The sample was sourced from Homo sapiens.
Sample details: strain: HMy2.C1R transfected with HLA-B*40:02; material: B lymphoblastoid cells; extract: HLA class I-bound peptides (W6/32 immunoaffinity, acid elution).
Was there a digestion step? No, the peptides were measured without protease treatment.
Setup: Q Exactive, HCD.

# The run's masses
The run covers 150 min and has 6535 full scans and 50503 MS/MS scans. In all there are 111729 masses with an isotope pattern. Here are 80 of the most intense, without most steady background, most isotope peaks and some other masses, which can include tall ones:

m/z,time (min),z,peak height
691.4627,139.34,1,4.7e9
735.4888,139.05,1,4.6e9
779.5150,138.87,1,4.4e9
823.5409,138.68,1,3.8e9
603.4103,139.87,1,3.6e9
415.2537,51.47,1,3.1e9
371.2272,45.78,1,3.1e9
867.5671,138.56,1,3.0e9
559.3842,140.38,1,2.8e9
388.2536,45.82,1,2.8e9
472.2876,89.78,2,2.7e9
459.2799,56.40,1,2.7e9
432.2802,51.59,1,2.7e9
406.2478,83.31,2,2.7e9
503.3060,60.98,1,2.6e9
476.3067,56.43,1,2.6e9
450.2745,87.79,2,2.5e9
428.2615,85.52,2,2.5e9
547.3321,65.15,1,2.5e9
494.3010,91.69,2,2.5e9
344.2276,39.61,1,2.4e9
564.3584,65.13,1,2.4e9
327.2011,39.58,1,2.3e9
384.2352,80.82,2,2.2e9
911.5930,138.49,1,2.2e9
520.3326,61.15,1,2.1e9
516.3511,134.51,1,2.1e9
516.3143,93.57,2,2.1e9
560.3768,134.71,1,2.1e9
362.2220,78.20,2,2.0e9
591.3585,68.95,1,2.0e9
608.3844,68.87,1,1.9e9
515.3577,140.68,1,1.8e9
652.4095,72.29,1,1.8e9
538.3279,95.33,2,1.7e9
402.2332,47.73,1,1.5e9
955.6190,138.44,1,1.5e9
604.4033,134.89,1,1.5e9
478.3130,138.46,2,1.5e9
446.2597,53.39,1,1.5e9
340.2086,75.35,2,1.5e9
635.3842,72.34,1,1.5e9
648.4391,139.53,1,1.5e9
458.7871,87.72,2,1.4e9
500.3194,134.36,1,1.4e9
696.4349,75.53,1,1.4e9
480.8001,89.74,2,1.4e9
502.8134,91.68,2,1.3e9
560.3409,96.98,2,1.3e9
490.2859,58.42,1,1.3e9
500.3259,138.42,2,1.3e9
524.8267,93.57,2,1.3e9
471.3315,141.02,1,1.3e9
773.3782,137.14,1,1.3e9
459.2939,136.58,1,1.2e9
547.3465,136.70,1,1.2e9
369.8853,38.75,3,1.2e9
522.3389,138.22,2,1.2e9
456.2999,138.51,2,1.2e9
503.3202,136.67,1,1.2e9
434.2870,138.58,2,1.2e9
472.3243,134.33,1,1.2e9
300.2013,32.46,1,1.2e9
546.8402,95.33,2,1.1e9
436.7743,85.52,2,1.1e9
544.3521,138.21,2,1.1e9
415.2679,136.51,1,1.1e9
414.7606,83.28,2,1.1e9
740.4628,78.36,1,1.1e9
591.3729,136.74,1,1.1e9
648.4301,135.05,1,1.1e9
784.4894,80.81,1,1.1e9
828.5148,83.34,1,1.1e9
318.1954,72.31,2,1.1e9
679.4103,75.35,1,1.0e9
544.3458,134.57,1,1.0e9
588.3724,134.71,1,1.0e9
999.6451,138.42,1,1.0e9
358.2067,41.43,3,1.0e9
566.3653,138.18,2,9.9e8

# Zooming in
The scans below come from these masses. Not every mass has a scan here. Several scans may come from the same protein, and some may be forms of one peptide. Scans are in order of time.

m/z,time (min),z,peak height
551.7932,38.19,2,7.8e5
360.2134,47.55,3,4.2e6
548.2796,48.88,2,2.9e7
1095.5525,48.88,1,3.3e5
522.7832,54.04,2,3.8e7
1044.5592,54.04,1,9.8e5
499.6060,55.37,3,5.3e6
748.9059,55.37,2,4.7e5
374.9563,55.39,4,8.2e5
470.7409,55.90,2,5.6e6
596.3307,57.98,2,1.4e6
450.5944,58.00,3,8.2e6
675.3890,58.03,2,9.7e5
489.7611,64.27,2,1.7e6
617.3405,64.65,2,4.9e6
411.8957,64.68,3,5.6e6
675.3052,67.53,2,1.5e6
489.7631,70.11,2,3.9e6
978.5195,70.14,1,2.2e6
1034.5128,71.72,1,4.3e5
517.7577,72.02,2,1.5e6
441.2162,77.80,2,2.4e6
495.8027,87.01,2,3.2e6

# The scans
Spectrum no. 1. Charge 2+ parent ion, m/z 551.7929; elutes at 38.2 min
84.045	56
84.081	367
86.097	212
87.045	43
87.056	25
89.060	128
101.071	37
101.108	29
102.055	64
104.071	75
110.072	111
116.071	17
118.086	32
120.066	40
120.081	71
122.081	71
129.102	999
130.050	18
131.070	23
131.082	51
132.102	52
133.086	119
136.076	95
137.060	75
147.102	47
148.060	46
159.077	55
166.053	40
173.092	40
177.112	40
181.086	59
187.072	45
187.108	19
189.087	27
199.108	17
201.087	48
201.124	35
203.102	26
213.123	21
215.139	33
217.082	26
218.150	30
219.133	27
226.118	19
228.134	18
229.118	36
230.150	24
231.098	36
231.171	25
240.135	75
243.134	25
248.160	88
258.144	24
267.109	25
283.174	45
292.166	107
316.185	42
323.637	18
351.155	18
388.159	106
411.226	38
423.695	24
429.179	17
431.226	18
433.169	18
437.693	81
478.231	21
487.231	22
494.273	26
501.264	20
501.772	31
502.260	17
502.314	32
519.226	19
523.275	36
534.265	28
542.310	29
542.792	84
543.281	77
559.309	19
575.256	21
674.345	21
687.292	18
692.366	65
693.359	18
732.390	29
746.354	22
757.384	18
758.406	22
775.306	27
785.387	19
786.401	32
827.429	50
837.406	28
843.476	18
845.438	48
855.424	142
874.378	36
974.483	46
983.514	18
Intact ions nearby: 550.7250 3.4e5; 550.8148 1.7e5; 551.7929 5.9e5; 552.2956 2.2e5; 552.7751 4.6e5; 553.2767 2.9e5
ID: KEGYTIYKT
ID confidence: 0.99
Other possibilities: n/a
Source protein: Clustered mitochondria protein homolog (CLUH, O75153)
Assigned peaks:
| m/z | ion |
|---|---|
| 84.045 | Imm-E-H2O |
| 84.081 | Imm-K-NH3 |
| 86.097 | Imm-L/I |
| 101.108 | a1 |
| 102.055 | y1-H2O |
| 120.066 | y1 |
| 136.076 | Imm-Y |
| 230.150 | a2 |
| 240.135 | b2-H2O |
| 248.160 | y2 |
| 258.144 | b2 |
| 411.226 | y3 |
| 478.231 | b4 |
| 542.792 | precursor-H2O(2+) |
| 543.281 | precursor-NH3(2+) |
| 674.345 | b6-H2O |
| 692.366 | b6 |
| 827.429 | y7-H2O |
| 837.406 | b7-H2O |
| 845.438 | y7 |
| 855.424 | b7 |
| 974.483 | y8 |
| 983.514 | b8 |

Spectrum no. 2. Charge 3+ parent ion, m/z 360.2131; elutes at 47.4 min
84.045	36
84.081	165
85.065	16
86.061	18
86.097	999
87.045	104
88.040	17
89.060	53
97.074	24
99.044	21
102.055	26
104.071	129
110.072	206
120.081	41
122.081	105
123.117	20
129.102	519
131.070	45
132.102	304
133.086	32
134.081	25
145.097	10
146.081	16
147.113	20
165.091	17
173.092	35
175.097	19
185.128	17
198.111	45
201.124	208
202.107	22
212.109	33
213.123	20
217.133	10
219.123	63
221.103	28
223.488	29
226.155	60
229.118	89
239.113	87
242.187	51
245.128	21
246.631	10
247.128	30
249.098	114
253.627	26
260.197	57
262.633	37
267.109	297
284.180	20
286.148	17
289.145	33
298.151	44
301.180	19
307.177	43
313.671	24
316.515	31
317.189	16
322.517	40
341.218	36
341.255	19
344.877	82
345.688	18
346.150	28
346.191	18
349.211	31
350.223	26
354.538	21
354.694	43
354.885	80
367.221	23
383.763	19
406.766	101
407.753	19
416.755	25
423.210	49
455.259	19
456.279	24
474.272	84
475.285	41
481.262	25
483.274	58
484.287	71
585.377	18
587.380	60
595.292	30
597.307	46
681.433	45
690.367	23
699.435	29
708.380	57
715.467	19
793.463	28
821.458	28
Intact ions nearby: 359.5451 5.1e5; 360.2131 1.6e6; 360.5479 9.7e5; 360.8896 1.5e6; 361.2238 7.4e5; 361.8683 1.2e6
ID: HEPKLKVDL
ID confidence: 0.99
Other possibilities: n/a
Source protein: Kinesin-like protein KIF2C (KIF2C, Q99661)
Assigned peaks:
| m/z | ion |
|---|---|
| 84.045 | Imm-E-H2O |
| 84.081 | Imm-K-NH3 |
| 86.097 | Imm-L/I |
| 88.040 | Imm-D |
| 102.055 | Imm-E |
| 110.072 | Imm-H |
| 132.102 | y1 |
| 226.155 | int PK |
| 229.118 | y2-H2O |
| 239.113 | a2 |
| 242.187 | int KL |
| 246.631 | b4(2+) |
| 247.128 | y2 |
| 249.098 | b2-H2O |
| 267.109 | b2 |
| 341.255 | int LKV |
| 346.150 | b3-H2O |
| 354.538 | precursor-NH3(3+) |
| 367.221 | b6(2+) |
| 406.766 | y7(2+) |
| 407.753 | b7-H2O(2+) |
| 416.755 | b7(2+) |
| 456.279 | y4-H2O |
| 474.272 | b8(2+) |
| 587.380 | y5 |
| 681.433 | int PKLKVD |
| 715.467 | y6 |
Probable second peptide in the scan: REHTALLKI, 3+, precursor 360.89. Ions: y2 260.197, b2 286.148, b3 423.210, b5 595.292, b6 708.380, b7 821.458

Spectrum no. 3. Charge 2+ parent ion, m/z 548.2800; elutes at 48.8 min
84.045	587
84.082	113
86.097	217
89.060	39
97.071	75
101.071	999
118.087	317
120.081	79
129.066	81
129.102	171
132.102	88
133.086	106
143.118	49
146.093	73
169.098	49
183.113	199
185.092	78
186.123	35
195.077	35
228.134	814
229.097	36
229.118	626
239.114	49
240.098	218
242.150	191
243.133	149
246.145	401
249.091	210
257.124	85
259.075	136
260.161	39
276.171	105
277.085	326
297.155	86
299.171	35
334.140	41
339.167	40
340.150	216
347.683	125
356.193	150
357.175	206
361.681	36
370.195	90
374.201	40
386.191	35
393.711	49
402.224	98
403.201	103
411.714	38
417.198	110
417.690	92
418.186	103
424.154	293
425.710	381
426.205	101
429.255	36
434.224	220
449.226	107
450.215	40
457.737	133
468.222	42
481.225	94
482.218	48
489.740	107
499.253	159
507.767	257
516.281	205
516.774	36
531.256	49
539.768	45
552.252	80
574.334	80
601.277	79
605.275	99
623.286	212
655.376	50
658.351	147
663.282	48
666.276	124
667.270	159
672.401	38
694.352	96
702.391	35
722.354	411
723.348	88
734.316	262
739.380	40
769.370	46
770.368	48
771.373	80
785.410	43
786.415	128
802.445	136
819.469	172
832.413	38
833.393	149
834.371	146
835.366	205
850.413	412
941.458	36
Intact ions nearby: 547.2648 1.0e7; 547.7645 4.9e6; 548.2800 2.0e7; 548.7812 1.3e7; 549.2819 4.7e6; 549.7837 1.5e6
ID: M[Oxidation]EFKAVQQV
ID confidence: 0.99
Other possibilities: n/a
Source protein: Proteasome maturation protein (POMP, Q9Y244)
Assigned peaks:
| m/z | ion |
|---|---|
| 84.045 | Imm-E-H2O |
| 84.082 | Imm-K-NH3 |
| 101.071 | Imm-Q |
| 118.087 | y1 |
| 120.081 | Imm-F |
| 228.134 | y2-H2O |
| 229.118 | y2-NH3 |
| 246.145 | y2 |
| 249.091 | a2 |
| 259.075 | b2-H2O |
| 277.085 | b2 |
| 299.171 | int AVQ |
| 356.193 | y3-H2O |
| 357.175 | y3-NH3 |
| 361.681 | b6(2+) |
| 374.201 | y3 |
| 417.198 | b7-NH3(2+) |
| 424.154 | b3 |
| 425.710 | b7(2+) |
| 481.225 | b8-NH3(2+) |
| 489.740 | b8(2+) |
| 516.281 | precursor-CH4SO(2+) |
| 539.768 | precursor-NH3(2+) |
| 552.252 | b4 |
| 605.275 | b5-H2O |
| 623.286 | b5 |
| 655.376 | y6-NH3 |
| 672.401 | y6 |
| 722.354 | b6 |
| 786.415 | b7-CH4SO |
| 802.445 | y7-NH3 |
| 819.469 | y7 |
| 833.393 | b7-NH3 |
| 850.413 | b7 |

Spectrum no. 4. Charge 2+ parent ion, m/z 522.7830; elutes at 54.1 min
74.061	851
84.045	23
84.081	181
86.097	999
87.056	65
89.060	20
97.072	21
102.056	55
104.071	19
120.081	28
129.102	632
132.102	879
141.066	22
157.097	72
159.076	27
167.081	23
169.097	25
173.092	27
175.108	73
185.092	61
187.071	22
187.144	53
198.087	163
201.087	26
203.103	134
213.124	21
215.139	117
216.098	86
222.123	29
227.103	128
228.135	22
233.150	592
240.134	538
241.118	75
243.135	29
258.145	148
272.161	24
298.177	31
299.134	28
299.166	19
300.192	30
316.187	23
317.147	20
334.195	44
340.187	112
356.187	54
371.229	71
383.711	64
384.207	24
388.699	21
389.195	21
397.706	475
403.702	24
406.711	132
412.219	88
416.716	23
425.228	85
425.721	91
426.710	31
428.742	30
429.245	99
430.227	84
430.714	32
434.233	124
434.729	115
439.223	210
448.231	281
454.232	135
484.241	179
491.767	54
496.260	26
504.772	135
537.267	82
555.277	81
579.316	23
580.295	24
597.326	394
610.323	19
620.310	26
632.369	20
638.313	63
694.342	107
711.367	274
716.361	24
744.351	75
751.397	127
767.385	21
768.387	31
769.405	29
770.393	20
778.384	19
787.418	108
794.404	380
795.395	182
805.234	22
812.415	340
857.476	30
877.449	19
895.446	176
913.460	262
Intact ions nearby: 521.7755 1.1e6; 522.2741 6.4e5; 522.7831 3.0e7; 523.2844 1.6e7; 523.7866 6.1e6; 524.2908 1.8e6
ID: KEPEINTTL
ID confidence: 0.99
Other possibilities: n/a
Source protein: Calcium uptake protein 2, mitochondrial (MICU2, Q8IYU8)
Assigned peaks:
| m/z | ion |
|---|---|
| 74.061 | Imm-T |
| 84.045 | Imm-E-H2O |
| 84.081 | Imm-K-NH3 |
| 86.097 | Imm-L/I |
| 87.056 | Imm-N |
| 102.056 | Imm-E |
| 132.102 | y1 |
| 175.108 | int TT-CO |
| 185.092 | int TT-H2O |
| 198.087 | int NT-H2O |
| 203.103 | int TT |
| 215.139 | y2-H2O |
| 216.098 | int NT |
| 227.103 | int EP |
| 228.135 | int IN |
| 233.150 | y2 |
| 240.134 | b2-H2O |
| 241.118 | b2-NH3 |
| 243.135 | int EI |
| 258.145 | b2 |
| 299.134 | int NTT-H2O |
| 299.166 | b5(2+) |
| 316.187 | y3-H2O |
| 317.147 | int NTT |
| 334.195 | y3 |
| 340.187 | int PEI |
| 356.187 | b6(2+) |
| 397.706 | b7-H2O(2+) |
| 406.711 | b7(2+) |
| 430.227 | y4-H2O |
| 448.231 | b8-H2O(2+) |
| 454.232 | int PEIN |
| 484.241 | b4 |
| 555.277 | int PEINT |
| 579.316 | b5-H2O |
| 580.295 | b5-NH3 |
| 597.326 | b5 |
| 694.342 | b6-NH3 |
| 711.367 | b6 |
| 769.405 | y7-H2O |
| 770.393 | y7-NH3 |
| 787.418 | y7 |
| 794.404 | b7-H2O |
| 795.395 | b7-NH3 |
| 812.415 | b7 |
| 895.446 | b8-H2O |
| 913.460 | b8 |

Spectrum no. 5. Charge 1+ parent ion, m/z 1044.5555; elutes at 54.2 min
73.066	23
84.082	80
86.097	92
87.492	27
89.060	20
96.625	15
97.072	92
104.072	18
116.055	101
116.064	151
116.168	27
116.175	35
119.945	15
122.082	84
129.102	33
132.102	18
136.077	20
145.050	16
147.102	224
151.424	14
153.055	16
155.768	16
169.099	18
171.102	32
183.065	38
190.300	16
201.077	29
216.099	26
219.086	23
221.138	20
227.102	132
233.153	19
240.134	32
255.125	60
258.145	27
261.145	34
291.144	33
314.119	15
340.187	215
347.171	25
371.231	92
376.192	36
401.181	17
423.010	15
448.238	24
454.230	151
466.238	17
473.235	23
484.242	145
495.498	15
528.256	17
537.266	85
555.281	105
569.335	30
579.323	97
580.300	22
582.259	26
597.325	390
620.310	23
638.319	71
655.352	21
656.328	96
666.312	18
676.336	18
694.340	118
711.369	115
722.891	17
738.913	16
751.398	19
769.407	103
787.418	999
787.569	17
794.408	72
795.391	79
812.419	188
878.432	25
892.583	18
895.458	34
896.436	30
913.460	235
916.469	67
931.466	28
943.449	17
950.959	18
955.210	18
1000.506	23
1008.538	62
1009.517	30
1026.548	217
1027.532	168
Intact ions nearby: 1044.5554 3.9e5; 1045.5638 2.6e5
The same neutral mass as scan 4, in a different charge state and at about the same time. Recurring here: scan 4's b4, b5, b6, b7, b8, y1, y2 and y7.
ID: KEPEINTTL
ID confidence: 0.99
Other possibilities: n/a
Source protein: Calcium uptake protein 2, mitochondrial (MICU2, Q8IYU8)
Assigned peaks:
| m/z | ion |
|---|---|
| 84.082 | Imm-K-NH3 |
| 86.097 | Imm-L/I |
| 132.102 | y1 |
| 216.099 | int NT |
| 227.102 | int EP |
| 233.153 | y2 |
| 258.145 | b2 |
| 340.187 | int PEI |
| 448.238 | y4 |
| 454.230 | int PEIN |
| 466.238 | b4-H2O |
| 484.242 | b4 |
| 555.281 | int PEINT |
| 579.323 | b5-H2O |
| 580.300 | b5-NH3 |
| 597.325 | b5 |
| 656.328 | int PEINTT |
| 694.340 | b6-NH3 |
| 711.369 | b6 |
| 769.407 | y7-H2O |
| 787.418 | y7 |
| 794.408 | b7-H2O |
| 795.391 | b7-NH3 |
| 812.419 | b7 |
| 895.458 | b8-H2O |
| 896.436 | b8-NH3 |
| 913.460 | b8 |
| 916.469 | y8 |
| 1026.548 | precursor-H2O |
| 1027.532 | precursor-NH3 |

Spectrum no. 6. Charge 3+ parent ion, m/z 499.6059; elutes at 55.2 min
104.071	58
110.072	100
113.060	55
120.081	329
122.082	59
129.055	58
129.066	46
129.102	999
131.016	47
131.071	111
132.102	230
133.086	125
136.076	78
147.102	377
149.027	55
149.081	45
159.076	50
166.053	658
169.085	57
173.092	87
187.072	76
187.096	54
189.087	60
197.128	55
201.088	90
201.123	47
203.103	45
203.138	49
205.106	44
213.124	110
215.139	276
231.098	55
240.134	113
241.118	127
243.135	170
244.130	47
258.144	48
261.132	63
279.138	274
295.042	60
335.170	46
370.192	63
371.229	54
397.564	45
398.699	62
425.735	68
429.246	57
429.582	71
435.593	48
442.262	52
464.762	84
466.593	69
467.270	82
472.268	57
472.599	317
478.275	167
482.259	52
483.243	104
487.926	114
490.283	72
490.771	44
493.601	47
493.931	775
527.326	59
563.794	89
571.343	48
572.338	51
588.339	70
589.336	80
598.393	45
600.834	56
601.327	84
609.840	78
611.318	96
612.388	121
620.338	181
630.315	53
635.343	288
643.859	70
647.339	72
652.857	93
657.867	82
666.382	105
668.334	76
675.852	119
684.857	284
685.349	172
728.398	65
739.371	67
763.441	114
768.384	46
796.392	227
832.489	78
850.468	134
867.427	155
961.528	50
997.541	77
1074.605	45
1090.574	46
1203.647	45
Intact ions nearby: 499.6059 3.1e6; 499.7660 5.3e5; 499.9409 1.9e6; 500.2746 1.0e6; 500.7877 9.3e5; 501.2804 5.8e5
ID: KELEFSKDKILM[Oxidation]
ID confidence: 0.99
Other possibilities: n/a
Source protein: ATP-dependent zinc metalloprotease YME1L1 (YME1L1, Q96TA2)
Assigned peaks:
| m/z | ion |
|---|---|
| 120.081 | Imm-F |
| 166.053 | y1 |
| 215.139 | y2-CH4SO |
| 240.134 | b2-H2O |
| 241.118 | b2-NH3 |
| 258.144 | b2 |
| 279.138 | y2 |
| 371.229 | b3 |
| 425.735 | y7(2+) |
| 478.275 | precursor-CH4SO(3+) |
| 482.259 | b4-H2O |
| 483.243 | b4-NH3 |
| 493.601 | precursor-H2O(3+) |
| 493.931 | precursor-NH3(3+) |
| 563.794 | y9(2+) |
| 571.343 | y5-CH4SO |
| 588.339 | y10-CH4SO(2+) |
| 600.834 | b10-H2O(2+) |
| 601.327 | b10-NH3(2+) |
| 609.840 | b10(2+) |
| 620.338 | y10(2+) |
| 630.315 | b5-NH3 |
| 635.343 | y5 |
| 647.339 | b5 |
| 652.857 | y11-CH4SO(2+) |
| 657.867 | b11-NH3(2+) |
| 666.382 | b11(2+) |
| 675.852 | y11-H2O(2+) |
| 684.857 | y11(2+) |
| 763.441 | y6 |
| 850.468 | y7 |
| 997.541 | y8 |

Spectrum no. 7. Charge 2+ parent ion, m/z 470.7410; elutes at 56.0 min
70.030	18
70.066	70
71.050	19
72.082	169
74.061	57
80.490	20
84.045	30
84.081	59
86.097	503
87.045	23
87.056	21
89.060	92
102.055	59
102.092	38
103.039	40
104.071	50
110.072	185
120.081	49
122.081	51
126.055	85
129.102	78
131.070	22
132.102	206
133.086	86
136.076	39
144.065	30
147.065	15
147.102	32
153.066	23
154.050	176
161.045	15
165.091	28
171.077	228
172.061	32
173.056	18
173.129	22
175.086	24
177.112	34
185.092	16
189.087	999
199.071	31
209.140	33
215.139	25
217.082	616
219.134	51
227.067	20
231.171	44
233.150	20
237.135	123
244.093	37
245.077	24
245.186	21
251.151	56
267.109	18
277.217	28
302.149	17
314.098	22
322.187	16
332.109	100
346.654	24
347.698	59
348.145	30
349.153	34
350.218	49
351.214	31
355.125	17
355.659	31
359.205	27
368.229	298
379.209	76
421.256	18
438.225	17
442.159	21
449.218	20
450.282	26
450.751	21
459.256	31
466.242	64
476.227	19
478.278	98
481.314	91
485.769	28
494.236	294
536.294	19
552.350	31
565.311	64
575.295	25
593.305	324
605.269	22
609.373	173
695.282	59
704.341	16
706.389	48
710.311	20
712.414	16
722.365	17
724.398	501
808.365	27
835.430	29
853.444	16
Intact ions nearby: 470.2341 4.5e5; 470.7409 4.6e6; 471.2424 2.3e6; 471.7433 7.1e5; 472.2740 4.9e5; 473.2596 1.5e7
ID: SEDGAIHVI
ID confidence: 0.99
Other possibilities: n/a
Source protein: SEC14-like protein 1 (SEC14L1, Q92503)
Assigned peaks:
| m/z | ion |
|---|---|
| 72.082 | Imm-V |
| 84.045 | Imm-E-H2O |
| 86.097 | Imm-L/I |
| 102.055 | Imm-E |
| 110.072 | Imm-H |
| 132.102 | y1 |
| 173.056 | int DG |
| 189.087 | a2 |
| 199.071 | b2-H2O |
| 209.140 | int HV-CO |
| 217.082 | b2 |
| 227.067 | int ED-H2O |
| 231.171 | y2 |
| 237.135 | int HV |
| 244.093 | int DGA |
| 245.077 | int ED |
| 251.151 | int IH |
| 314.098 | b3-H2O |
| 322.187 | int AIH |
| 332.109 | b3 |
| 346.654 | b7-H2O(2+) |
| 350.218 | y3-H2O |
| 355.659 | b7(2+) |
| 368.229 | y3 |
| 379.209 | int GAIH |
| 421.256 | int AIHV |
| 442.159 | b5-H2O |
| 481.314 | y4 |
| 552.350 | y5 |
| 609.373 | y6 |
| 706.389 | y7-H2O |
| 710.311 | b7 |
| 724.398 | y7 |
| 835.430 | y8-H2O |
| 853.444 | y8 |

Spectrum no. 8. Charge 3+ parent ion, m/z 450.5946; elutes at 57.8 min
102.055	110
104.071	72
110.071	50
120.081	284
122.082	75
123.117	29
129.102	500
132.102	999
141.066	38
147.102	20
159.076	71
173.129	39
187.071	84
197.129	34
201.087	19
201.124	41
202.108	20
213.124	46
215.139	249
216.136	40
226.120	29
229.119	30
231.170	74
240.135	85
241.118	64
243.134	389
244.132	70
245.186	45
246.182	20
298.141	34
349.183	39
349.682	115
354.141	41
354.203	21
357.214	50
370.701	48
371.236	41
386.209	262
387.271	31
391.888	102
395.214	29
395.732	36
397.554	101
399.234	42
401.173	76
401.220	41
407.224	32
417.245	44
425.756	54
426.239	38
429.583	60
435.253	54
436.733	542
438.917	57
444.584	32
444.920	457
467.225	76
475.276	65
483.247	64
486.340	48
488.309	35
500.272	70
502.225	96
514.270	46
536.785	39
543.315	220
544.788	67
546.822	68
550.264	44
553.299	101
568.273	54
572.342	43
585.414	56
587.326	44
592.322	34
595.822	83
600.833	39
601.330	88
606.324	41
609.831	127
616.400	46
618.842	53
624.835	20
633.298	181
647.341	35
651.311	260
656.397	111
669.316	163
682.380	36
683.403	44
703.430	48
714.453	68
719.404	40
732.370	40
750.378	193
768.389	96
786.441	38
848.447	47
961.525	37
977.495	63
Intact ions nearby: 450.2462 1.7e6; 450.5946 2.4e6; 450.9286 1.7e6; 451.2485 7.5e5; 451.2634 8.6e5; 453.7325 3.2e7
Compared with scan 6, this peptide measures about 147.03 Da lighter. The peaks in common include scan 6's b5. Shifted by that mass, divided by the ion's charge: that scan's y2 to 132.102 (y1 here), y5 to 488.309 (y4 here), y6 to 616.400 (y5 here), y7 to 703.430 (y6 here), y10(2+) to 546.822 (y9(2+) here).
ID: KELEFSKDKIL
ID confidence: 0.99
Other possibilities: n/a
Source protein: ATP-dependent zinc metalloprotease YME1L1 (YME1L1, Q96TA2)
Assigned peaks:
| m/z | ion |
|---|---|
| 102.055 | Imm-E |
| 120.081 | Imm-F |
| 132.102 | y1 |
| 240.135 | b2-H2O |
| 241.118 | b2-NH3 |
| 245.186 | y2 |
| 354.203 | b3-NH3 |
| 357.214 | int DKI |
| 417.245 | y7-NH3(2+) |
| 425.756 | y7(2+) |
| 444.920 | precursor-NH3(3+) |
| 483.247 | b4-NH3 |
| 488.309 | y4 |
| 500.272 | b4 |
| 544.788 | b9-NH3(2+) |
| 546.822 | y9(2+) |
| 553.299 | b9(2+) |
| 600.833 | b10-H2O(2+) |
| 601.330 | b10-NH3(2+) |
| 616.400 | y5 |
| 647.341 | b5 |
| 703.430 | y6 |
| 977.495 | b8 |
Probable second peptide in the scan: GEEVVRVL, 2+, precursor 450.76. Ions: b2 187.071, y2 231.170, y3 387.271, y4 486.340, y5 585.414, y6 714.453

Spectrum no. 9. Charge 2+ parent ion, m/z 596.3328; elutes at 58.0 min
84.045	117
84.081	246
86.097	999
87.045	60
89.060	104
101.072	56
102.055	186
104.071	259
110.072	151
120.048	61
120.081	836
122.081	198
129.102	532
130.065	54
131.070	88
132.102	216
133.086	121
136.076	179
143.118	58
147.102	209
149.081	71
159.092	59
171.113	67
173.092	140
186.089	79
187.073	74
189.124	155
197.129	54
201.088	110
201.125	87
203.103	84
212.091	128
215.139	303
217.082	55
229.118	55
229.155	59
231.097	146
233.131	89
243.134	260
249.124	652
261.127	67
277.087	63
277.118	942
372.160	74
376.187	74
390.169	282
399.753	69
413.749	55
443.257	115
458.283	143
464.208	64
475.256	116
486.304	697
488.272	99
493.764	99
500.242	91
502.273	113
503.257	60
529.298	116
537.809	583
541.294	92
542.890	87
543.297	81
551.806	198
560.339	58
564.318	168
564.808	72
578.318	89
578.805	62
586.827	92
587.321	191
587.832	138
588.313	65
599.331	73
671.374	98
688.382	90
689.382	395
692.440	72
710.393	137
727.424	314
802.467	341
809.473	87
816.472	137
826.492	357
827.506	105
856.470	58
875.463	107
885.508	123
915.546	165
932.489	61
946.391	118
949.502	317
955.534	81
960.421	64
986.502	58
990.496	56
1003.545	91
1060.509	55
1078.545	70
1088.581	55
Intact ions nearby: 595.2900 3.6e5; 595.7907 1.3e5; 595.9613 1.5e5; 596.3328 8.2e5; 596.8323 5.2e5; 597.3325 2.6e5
ID: FEVKKWNAVA
ID confidence: 0.98
Other possibilities: n/a
Source protein: E3 ubiquitin-protein ligase RBX1 (RBX1, P62877)
Assigned peaks:
| m/z | ion |
|---|---|
| 84.045 | Imm-E-H2O |
| 84.081 | Imm-K-NH3 |
| 102.055 | Imm-E |
| 120.081 | Imm-F |
| 159.092 | Imm-W |
| 171.113 | y2-H2O |
| 189.124 | y2 |
| 249.124 | a2 |
| 277.118 | b2 |
| 376.187 | b3 |
| 458.283 | y8(2+) |
| 493.764 | b8-NH3(2+) |
| 502.273 | b8(2+) |
| 543.297 | b9-NH3(2+) |
| 551.806 | b9(2+) |
| 587.321 | precursor-H2O(2+) |
| 688.382 | y6 |
| 816.472 | y7 |
| 915.546 | y8 |
| 932.489 | b7 |
| 986.502 | b8-NH3 |
| 1003.545 | b8 |

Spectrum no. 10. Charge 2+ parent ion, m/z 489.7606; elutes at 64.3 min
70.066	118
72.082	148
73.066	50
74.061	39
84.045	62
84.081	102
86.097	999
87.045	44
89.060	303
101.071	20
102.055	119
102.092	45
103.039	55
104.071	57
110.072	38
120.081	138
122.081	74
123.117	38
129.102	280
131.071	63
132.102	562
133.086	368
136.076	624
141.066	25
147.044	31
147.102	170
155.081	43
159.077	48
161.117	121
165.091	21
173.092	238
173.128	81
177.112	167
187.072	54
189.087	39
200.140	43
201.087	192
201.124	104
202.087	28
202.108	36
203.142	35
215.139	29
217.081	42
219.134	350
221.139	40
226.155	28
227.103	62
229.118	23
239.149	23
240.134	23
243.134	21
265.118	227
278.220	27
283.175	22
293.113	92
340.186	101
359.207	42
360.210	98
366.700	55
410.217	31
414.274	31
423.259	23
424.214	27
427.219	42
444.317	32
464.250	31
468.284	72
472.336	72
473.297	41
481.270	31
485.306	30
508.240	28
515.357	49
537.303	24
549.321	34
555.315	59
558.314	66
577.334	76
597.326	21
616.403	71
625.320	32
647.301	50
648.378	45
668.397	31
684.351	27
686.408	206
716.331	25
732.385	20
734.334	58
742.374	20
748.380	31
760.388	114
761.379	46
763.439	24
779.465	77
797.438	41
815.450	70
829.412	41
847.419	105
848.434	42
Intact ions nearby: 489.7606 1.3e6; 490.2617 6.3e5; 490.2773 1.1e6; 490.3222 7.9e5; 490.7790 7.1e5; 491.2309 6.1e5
ID: YEKPELSL
ID confidence: 0.99
Other possibilities: n/a
Source protein: Protein transport protein Sec24D (SEC24D, O94855)
Assigned peaks:
| m/z | ion |
|---|---|
| 70.066 | Imm-P |
| 84.045 | Imm-E-H2O |
| 84.081 | Imm-K-NH3 |
| 86.097 | Imm-L/I |
| 102.055 | Imm-E |
| 132.102 | y1 |
| 136.076 | Imm-Y |
| 201.124 | y2-H2O |
| 215.139 | int EL-CO |
| 219.134 | y2 |
| 226.155 | int KP |
| 227.103 | int PE |
| 243.134 | int EL |
| 265.118 | a2 |
| 293.113 | b2 |
| 340.186 | int PEL |
| 424.214 | b7(2+) |
| 427.219 | int PELS |
| 468.284 | int KPEL |
| 558.314 | y5 |
| 647.301 | b5 |
| 668.397 | y6-H2O |
| 686.408 | y6 |
| 742.374 | b6-H2O |
| 760.388 | b6 |
| 797.438 | y7-H2O |
| 815.450 | y7 |
| 829.412 | b7-H2O |
| 847.419 | b7 |
Probable second peptide in the scan: AEYTAKIAL, 2+, precursor 490.28. Ions: b2 201.087, y4 444.317, y5 515.357, y6 616.403, y7 779.465

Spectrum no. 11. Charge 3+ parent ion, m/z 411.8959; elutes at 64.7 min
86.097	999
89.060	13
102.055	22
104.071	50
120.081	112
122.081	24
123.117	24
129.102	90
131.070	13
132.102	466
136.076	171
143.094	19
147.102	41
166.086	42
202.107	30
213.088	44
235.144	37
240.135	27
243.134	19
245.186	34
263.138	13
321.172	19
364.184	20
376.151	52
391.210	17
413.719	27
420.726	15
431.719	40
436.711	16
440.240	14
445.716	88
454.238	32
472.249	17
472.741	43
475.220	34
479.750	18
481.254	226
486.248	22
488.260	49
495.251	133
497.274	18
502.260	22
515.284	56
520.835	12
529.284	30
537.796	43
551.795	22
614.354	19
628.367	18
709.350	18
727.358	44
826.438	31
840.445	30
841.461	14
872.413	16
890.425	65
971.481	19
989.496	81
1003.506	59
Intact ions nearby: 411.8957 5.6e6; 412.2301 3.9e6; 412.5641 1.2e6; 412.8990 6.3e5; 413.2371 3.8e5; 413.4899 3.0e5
ID: KEKEPDYVLL
ID confidence: 0.99
Other possibilities: n/a
Source protein: Double-stranded RNA-binding protein Staufen homolog 2 (STAU2, Q9NUL3)
Assigned peaks:
| m/z | ion |
|---|---|
| 86.097 | Imm-L/I |
| 102.055 | Imm-E |
| 132.102 | y1 |
| 136.076 | Imm-Y |
| 213.088 | int PD |
| 235.144 | int YV-CO |
| 240.135 | b2-H2O |
| 245.186 | y2 |
| 263.138 | int YV |
| 364.184 | b6(2+) |
| 376.151 | int PDY |
| 436.711 | b7-H2O(2+) |
| 445.716 | b7(2+) |
| 475.220 | int PDYV |
| 486.248 | b8-H2O(2+) |
| 495.251 | b8(2+) |
| 497.274 | b4-H2O |
| 515.284 | b4 |
| 551.795 | b9(2+) |
| 709.350 | b6-H2O |
| 727.358 | b6 |
| 872.413 | b7-H2O |
| 890.425 | b7 |
| 971.481 | b8-H2O |
| 989.496 | b8 |

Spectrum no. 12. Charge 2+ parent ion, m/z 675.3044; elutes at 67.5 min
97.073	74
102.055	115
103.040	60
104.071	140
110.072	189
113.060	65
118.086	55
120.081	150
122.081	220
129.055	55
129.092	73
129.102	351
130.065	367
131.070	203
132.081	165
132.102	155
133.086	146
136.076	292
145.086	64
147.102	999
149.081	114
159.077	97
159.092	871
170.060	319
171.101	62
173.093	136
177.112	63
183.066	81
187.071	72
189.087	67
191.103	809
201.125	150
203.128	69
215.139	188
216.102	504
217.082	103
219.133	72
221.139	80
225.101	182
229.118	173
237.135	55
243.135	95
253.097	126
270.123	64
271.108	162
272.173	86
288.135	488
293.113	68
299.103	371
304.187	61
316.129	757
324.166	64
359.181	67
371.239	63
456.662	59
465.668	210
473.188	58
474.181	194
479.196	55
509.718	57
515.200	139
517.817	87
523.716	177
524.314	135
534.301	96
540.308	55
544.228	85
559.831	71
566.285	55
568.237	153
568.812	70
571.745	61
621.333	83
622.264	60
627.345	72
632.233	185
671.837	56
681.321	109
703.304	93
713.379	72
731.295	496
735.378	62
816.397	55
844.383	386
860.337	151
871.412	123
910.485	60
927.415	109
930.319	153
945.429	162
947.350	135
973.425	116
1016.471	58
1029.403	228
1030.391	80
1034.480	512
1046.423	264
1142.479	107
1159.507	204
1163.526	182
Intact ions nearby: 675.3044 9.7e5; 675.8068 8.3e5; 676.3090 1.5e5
ID: WEYDESHVITA
ID confidence: 0.99
Other possibilities: n/a
Source protein: Serine/threonine/tyrosine-interacting-like protein 1 (STYXL1, Q9Y6J8)
Assigned peaks:
| m/z | ion |
|---|---|
| 102.055 | Imm-E |
| 110.072 | Imm-H |
| 136.076 | Imm-Y |
| 159.092 | Imm-W |
| 173.093 | y2-H2O |
| 191.103 | y2 |
| 288.135 | a2 |
| 304.187 | y3 |
| 316.129 | b2 |
| 324.166 | int SHV |
| 474.181 | b7(2+) |
| 479.196 | b3 |
| 523.716 | b8(2+) |
| 540.308 | y5 |
| 627.345 | y6 |
| 871.412 | y8 |
| 947.350 | b7 |
| 1016.471 | y9-H2O |
| 1034.480 | y9 |
| 1046.423 | b8 |
| 1159.507 | b9 |
| 1163.526 | y10 |

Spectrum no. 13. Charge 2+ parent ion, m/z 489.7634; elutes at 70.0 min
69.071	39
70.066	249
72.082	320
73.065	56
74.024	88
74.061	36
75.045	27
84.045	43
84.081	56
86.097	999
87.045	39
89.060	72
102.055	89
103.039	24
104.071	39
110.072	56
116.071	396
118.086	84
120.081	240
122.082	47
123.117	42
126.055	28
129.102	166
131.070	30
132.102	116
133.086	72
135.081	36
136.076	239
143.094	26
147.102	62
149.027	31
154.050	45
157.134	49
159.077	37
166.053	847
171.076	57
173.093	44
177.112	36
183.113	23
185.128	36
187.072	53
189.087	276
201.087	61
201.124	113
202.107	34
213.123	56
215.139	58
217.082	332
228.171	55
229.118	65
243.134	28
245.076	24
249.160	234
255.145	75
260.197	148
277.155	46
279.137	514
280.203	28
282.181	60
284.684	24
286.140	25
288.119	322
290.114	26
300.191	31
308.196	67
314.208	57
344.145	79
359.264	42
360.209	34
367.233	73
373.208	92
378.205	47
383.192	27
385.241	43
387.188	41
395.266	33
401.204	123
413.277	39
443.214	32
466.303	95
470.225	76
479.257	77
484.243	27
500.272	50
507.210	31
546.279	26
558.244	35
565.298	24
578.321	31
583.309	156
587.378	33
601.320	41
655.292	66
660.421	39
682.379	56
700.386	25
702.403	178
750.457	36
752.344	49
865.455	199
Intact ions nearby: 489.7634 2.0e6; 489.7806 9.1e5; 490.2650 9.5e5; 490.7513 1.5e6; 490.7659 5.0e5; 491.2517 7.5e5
ID: SEAIVTVIM[Oxidation]
ID confidence: 0.99
Other possibilities: n/a
Source protein: Transmembrane protein 69 (TMEM69, Q5SWH9)
Assigned peaks:
| m/z | ion |
|---|---|
| 72.082 | Imm-V |
| 74.061 | Imm-T |
| 84.045 | Imm-E-H2O |
| 86.097 | Imm-L/I |
| 102.055 | Imm-E |
| 157.134 | int AI-CO |
| 166.053 | y1 |
| 173.093 | int EA-CO |
| 183.113 | int VT-H2O |
| 185.128 | int AI |
| 189.087 | a2 |
| 201.087 | int EA |
| 201.124 | int VT |
| 215.139 | y2-CH4SO |
| 217.082 | b2 |
| 279.137 | y2 |
| 282.181 | int VTV-H2O |
| 288.119 | b3 |
| 300.191 | int VTV |
| 314.208 | y3-CH4SO |
| 373.208 | a4 |
| 378.205 | y3 |
| 383.192 | b4-H2O |
| 401.204 | b4 |
| 413.277 | int IVTV |
| 479.257 | y4 |
| 500.272 | b5 |
| 578.321 | y5 |
| 583.309 | b6-H2O |
| 601.320 | b6 |
| 682.379 | b7-H2O |
| 700.386 | b7 |

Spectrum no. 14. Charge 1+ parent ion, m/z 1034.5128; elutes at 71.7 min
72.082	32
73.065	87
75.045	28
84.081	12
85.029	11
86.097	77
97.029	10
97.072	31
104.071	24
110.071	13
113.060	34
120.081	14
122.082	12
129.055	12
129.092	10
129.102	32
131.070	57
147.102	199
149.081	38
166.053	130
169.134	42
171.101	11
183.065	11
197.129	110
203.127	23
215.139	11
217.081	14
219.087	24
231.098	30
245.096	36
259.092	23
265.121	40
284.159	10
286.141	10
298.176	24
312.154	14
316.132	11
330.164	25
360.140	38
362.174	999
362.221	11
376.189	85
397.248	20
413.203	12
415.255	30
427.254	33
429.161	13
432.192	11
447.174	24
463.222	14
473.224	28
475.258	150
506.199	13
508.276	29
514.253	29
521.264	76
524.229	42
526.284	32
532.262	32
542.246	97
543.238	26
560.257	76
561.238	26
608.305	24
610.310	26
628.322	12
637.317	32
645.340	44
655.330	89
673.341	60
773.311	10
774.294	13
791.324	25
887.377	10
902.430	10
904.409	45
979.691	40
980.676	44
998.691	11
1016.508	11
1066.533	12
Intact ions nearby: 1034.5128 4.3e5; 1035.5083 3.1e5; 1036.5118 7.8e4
ID: TEESLLPVM[Oxidation]
ID confidence: 0.99
Other possibilities: n/a
Source protein: G2/mitotic-specific cyclin-B1 (CCNB1, P14635)
Assigned peaks:
| m/z | ion |
|---|---|
| 72.082 | Imm-V |
| 86.097 | Imm-L/I |
| 166.053 | y1 |
| 169.134 | int PV-CO |
| 197.129 | int PV |
| 217.081 | int ES |
| 231.098 | b2 |
| 259.092 | int EE |
| 265.121 | y2 |
| 298.176 | y3-CH4SO |
| 312.154 | int ESL-H2O |
| 330.164 | int ESL |
| 360.140 | b3 |
| 362.174 | y3 |
| 429.161 | b4-H2O |
| 447.174 | b4 |
| 475.258 | y4 |
| 532.262 | a5 |
| 542.246 | b5-H2O |
| 560.257 | b5 |
| 655.330 | b6-H2O |
| 673.341 | b6 |

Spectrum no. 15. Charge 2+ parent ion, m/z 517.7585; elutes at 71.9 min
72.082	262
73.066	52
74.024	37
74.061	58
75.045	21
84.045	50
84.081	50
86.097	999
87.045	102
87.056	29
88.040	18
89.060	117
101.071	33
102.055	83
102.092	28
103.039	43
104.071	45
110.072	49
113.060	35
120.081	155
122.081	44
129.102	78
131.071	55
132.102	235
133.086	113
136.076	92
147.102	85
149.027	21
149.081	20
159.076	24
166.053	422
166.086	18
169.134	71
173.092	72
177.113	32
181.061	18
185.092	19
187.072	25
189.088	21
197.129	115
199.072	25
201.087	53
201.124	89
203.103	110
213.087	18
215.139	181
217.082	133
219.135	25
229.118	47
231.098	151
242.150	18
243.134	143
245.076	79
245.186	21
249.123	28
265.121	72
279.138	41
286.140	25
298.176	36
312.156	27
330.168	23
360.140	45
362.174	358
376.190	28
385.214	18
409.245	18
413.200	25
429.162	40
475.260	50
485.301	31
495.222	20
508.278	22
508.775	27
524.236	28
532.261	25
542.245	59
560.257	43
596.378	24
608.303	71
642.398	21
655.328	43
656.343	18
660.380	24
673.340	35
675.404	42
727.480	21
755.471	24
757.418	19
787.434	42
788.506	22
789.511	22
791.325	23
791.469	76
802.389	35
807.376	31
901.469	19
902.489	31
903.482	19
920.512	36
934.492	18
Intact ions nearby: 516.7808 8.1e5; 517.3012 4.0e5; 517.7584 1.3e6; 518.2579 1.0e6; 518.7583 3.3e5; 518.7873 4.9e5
The same neutral mass as scan 14, in a different charge state and at about the same time. Recurring here: that scan's b2, b3, b5, b6, y1, y2, y3 and y4.
ID: TEESLLPVM[Oxidation]
ID confidence: 0.99
Other possibilities: n/a
Source protein: G2/mitotic-specific cyclin-B1 (CCNB1, P14635)
Assigned peaks:
| m/z | ion |
|---|---|
| 72.082 | Imm-V |
| 74.061 | a1 |
| 84.045 | Imm-E-H2O |
| 86.097 | Imm-L/I |
| 102.055 | Imm-E |
| 166.053 | y1 |
| 169.134 | int PV-CO |
| 189.088 | int ES-CO |
| 197.129 | int PV |
| 199.072 | int ES-H2O |
| 201.124 | y2-CH4SO |
| 203.103 | a2 |
| 213.087 | b2-H2O |
| 217.082 | int ES |
| 231.098 | b2 |
| 265.121 | y2 |
| 298.176 | y3-CH4SO |
| 312.156 | int ESL-H2O |
| 330.168 | int ESL |
| 360.140 | b3 |
| 362.174 | y3 |
| 429.162 | b4-H2O |
| 475.260 | y4 |
| 532.261 | a5 |
| 542.245 | b5-H2O |
| 560.257 | b5 |
| 655.328 | b6-H2O |
| 673.340 | b6 |

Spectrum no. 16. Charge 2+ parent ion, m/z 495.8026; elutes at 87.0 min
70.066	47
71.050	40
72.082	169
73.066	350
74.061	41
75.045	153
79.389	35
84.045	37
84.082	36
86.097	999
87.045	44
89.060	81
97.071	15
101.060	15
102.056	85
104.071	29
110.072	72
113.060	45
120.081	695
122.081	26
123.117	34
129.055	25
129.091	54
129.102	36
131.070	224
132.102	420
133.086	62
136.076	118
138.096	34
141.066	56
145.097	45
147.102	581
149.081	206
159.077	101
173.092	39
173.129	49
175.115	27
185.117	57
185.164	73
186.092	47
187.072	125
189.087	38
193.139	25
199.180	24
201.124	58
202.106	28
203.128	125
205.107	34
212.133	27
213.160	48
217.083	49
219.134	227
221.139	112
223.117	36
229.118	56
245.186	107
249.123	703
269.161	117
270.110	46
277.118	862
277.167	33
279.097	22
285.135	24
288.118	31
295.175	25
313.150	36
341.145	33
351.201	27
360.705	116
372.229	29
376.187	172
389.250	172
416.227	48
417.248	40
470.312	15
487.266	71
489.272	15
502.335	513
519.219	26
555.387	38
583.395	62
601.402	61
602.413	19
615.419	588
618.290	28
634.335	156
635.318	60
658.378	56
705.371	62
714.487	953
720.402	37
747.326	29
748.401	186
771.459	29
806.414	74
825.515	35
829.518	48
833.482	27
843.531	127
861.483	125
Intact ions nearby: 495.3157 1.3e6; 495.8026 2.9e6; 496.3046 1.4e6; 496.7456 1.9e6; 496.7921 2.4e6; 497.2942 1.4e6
ID: FEVILTRI
ID confidence: 0.99
Other possibilities: n/a
Source protein: Cytoplasmic FMR1-interacting protein 1 (CYFIP1, Q7L576) (or a close relative)
Assigned peaks:
| m/z | ion |
|---|---|
| 72.082 | Imm-V |
| 74.061 | Imm-T |
| 84.045 | Imm-E-H2O |
| 86.097 | Imm-L/I |
| 102.056 | Imm-E |
| 120.081 | Imm-F |
| 132.102 | y1 |
| 185.164 | int VI-CO |
| 201.124 | int EV-CO |
| 213.160 | int VI |
| 229.118 | int EV |
| 249.123 | a2 |
| 277.118 | b2 |
| 376.187 | b3 |
| 389.250 | y3 |
| 489.272 | b4 |
| 502.335 | y4 |
| 615.419 | y5 |
| 714.487 | y6 |
| 825.515 | y7-H2O |
| 843.531 | y7 |
Probable second peptide in the scan: GETAFAFHL, 2+, precursor 496.75. Ions: b2 187.072, y2 269.161, b3 288.118, y3 416.227, y4 487.266, y5 634.335, y6 705.371, y7 806.414

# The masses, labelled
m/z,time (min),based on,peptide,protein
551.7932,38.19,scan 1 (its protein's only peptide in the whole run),KEGYTIYKT,CLUH (rests on one peptide)
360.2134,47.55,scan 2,HEPKLKVDL,KIF2C
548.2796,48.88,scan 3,M[Oxidation]EFKAVQQV,POMP
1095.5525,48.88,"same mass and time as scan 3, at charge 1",M[Oxidation]EFKAVQQV,POMP
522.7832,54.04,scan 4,KEPEINTTL,MICU2
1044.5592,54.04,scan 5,KEPEINTTL,MICU2
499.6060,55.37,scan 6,KELEFSKDKILM[Oxidation],YME1L1
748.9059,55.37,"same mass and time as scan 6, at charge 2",KELEFSKDKILM[Oxidation],YME1L1
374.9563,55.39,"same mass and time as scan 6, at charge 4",KELEFSKDKILM[Oxidation],YME1L1
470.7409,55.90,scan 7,SEDGAIHVI,SEC14L1
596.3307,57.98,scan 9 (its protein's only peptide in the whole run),FEVKKWNAVA,RBX1 (rests on one peptide)
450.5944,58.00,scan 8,KELEFSKDKIL,YME1L1
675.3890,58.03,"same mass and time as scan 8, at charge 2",KELEFSKDKIL,YME1L1
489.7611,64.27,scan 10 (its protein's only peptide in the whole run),YEKPELSL,SEC24D (rests on one peptide)
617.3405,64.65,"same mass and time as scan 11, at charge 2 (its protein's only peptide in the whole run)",KEKEPDYVLL,STAU2 (rests on one peptide)
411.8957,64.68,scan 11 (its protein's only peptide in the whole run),KEKEPDYVLL,STAU2 (rests on one peptide)
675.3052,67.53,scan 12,WEYDESHVITA,STYXL1
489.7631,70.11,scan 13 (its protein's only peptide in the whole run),SEAIVTVIM[Oxidation],TMEM69 (rests on one peptide)
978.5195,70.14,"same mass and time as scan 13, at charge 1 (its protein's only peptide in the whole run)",SEAIVTVIM[Oxidation],TMEM69 (rests on one peptide)
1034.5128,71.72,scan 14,TEESLLPVM[Oxidation],CCNB1
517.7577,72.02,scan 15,TEESLLPVM[Oxidation],CCNB1
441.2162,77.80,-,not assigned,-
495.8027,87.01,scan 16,FEVILTRI,CYFIP1 (or a close relative)

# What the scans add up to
- Scans 6 and 8: 2 peptides of ATP-dependent zinc metalloprotease YME1L1 (YME1L1, Q96TA2). These scans cover residues 568-579 of its 773 residues.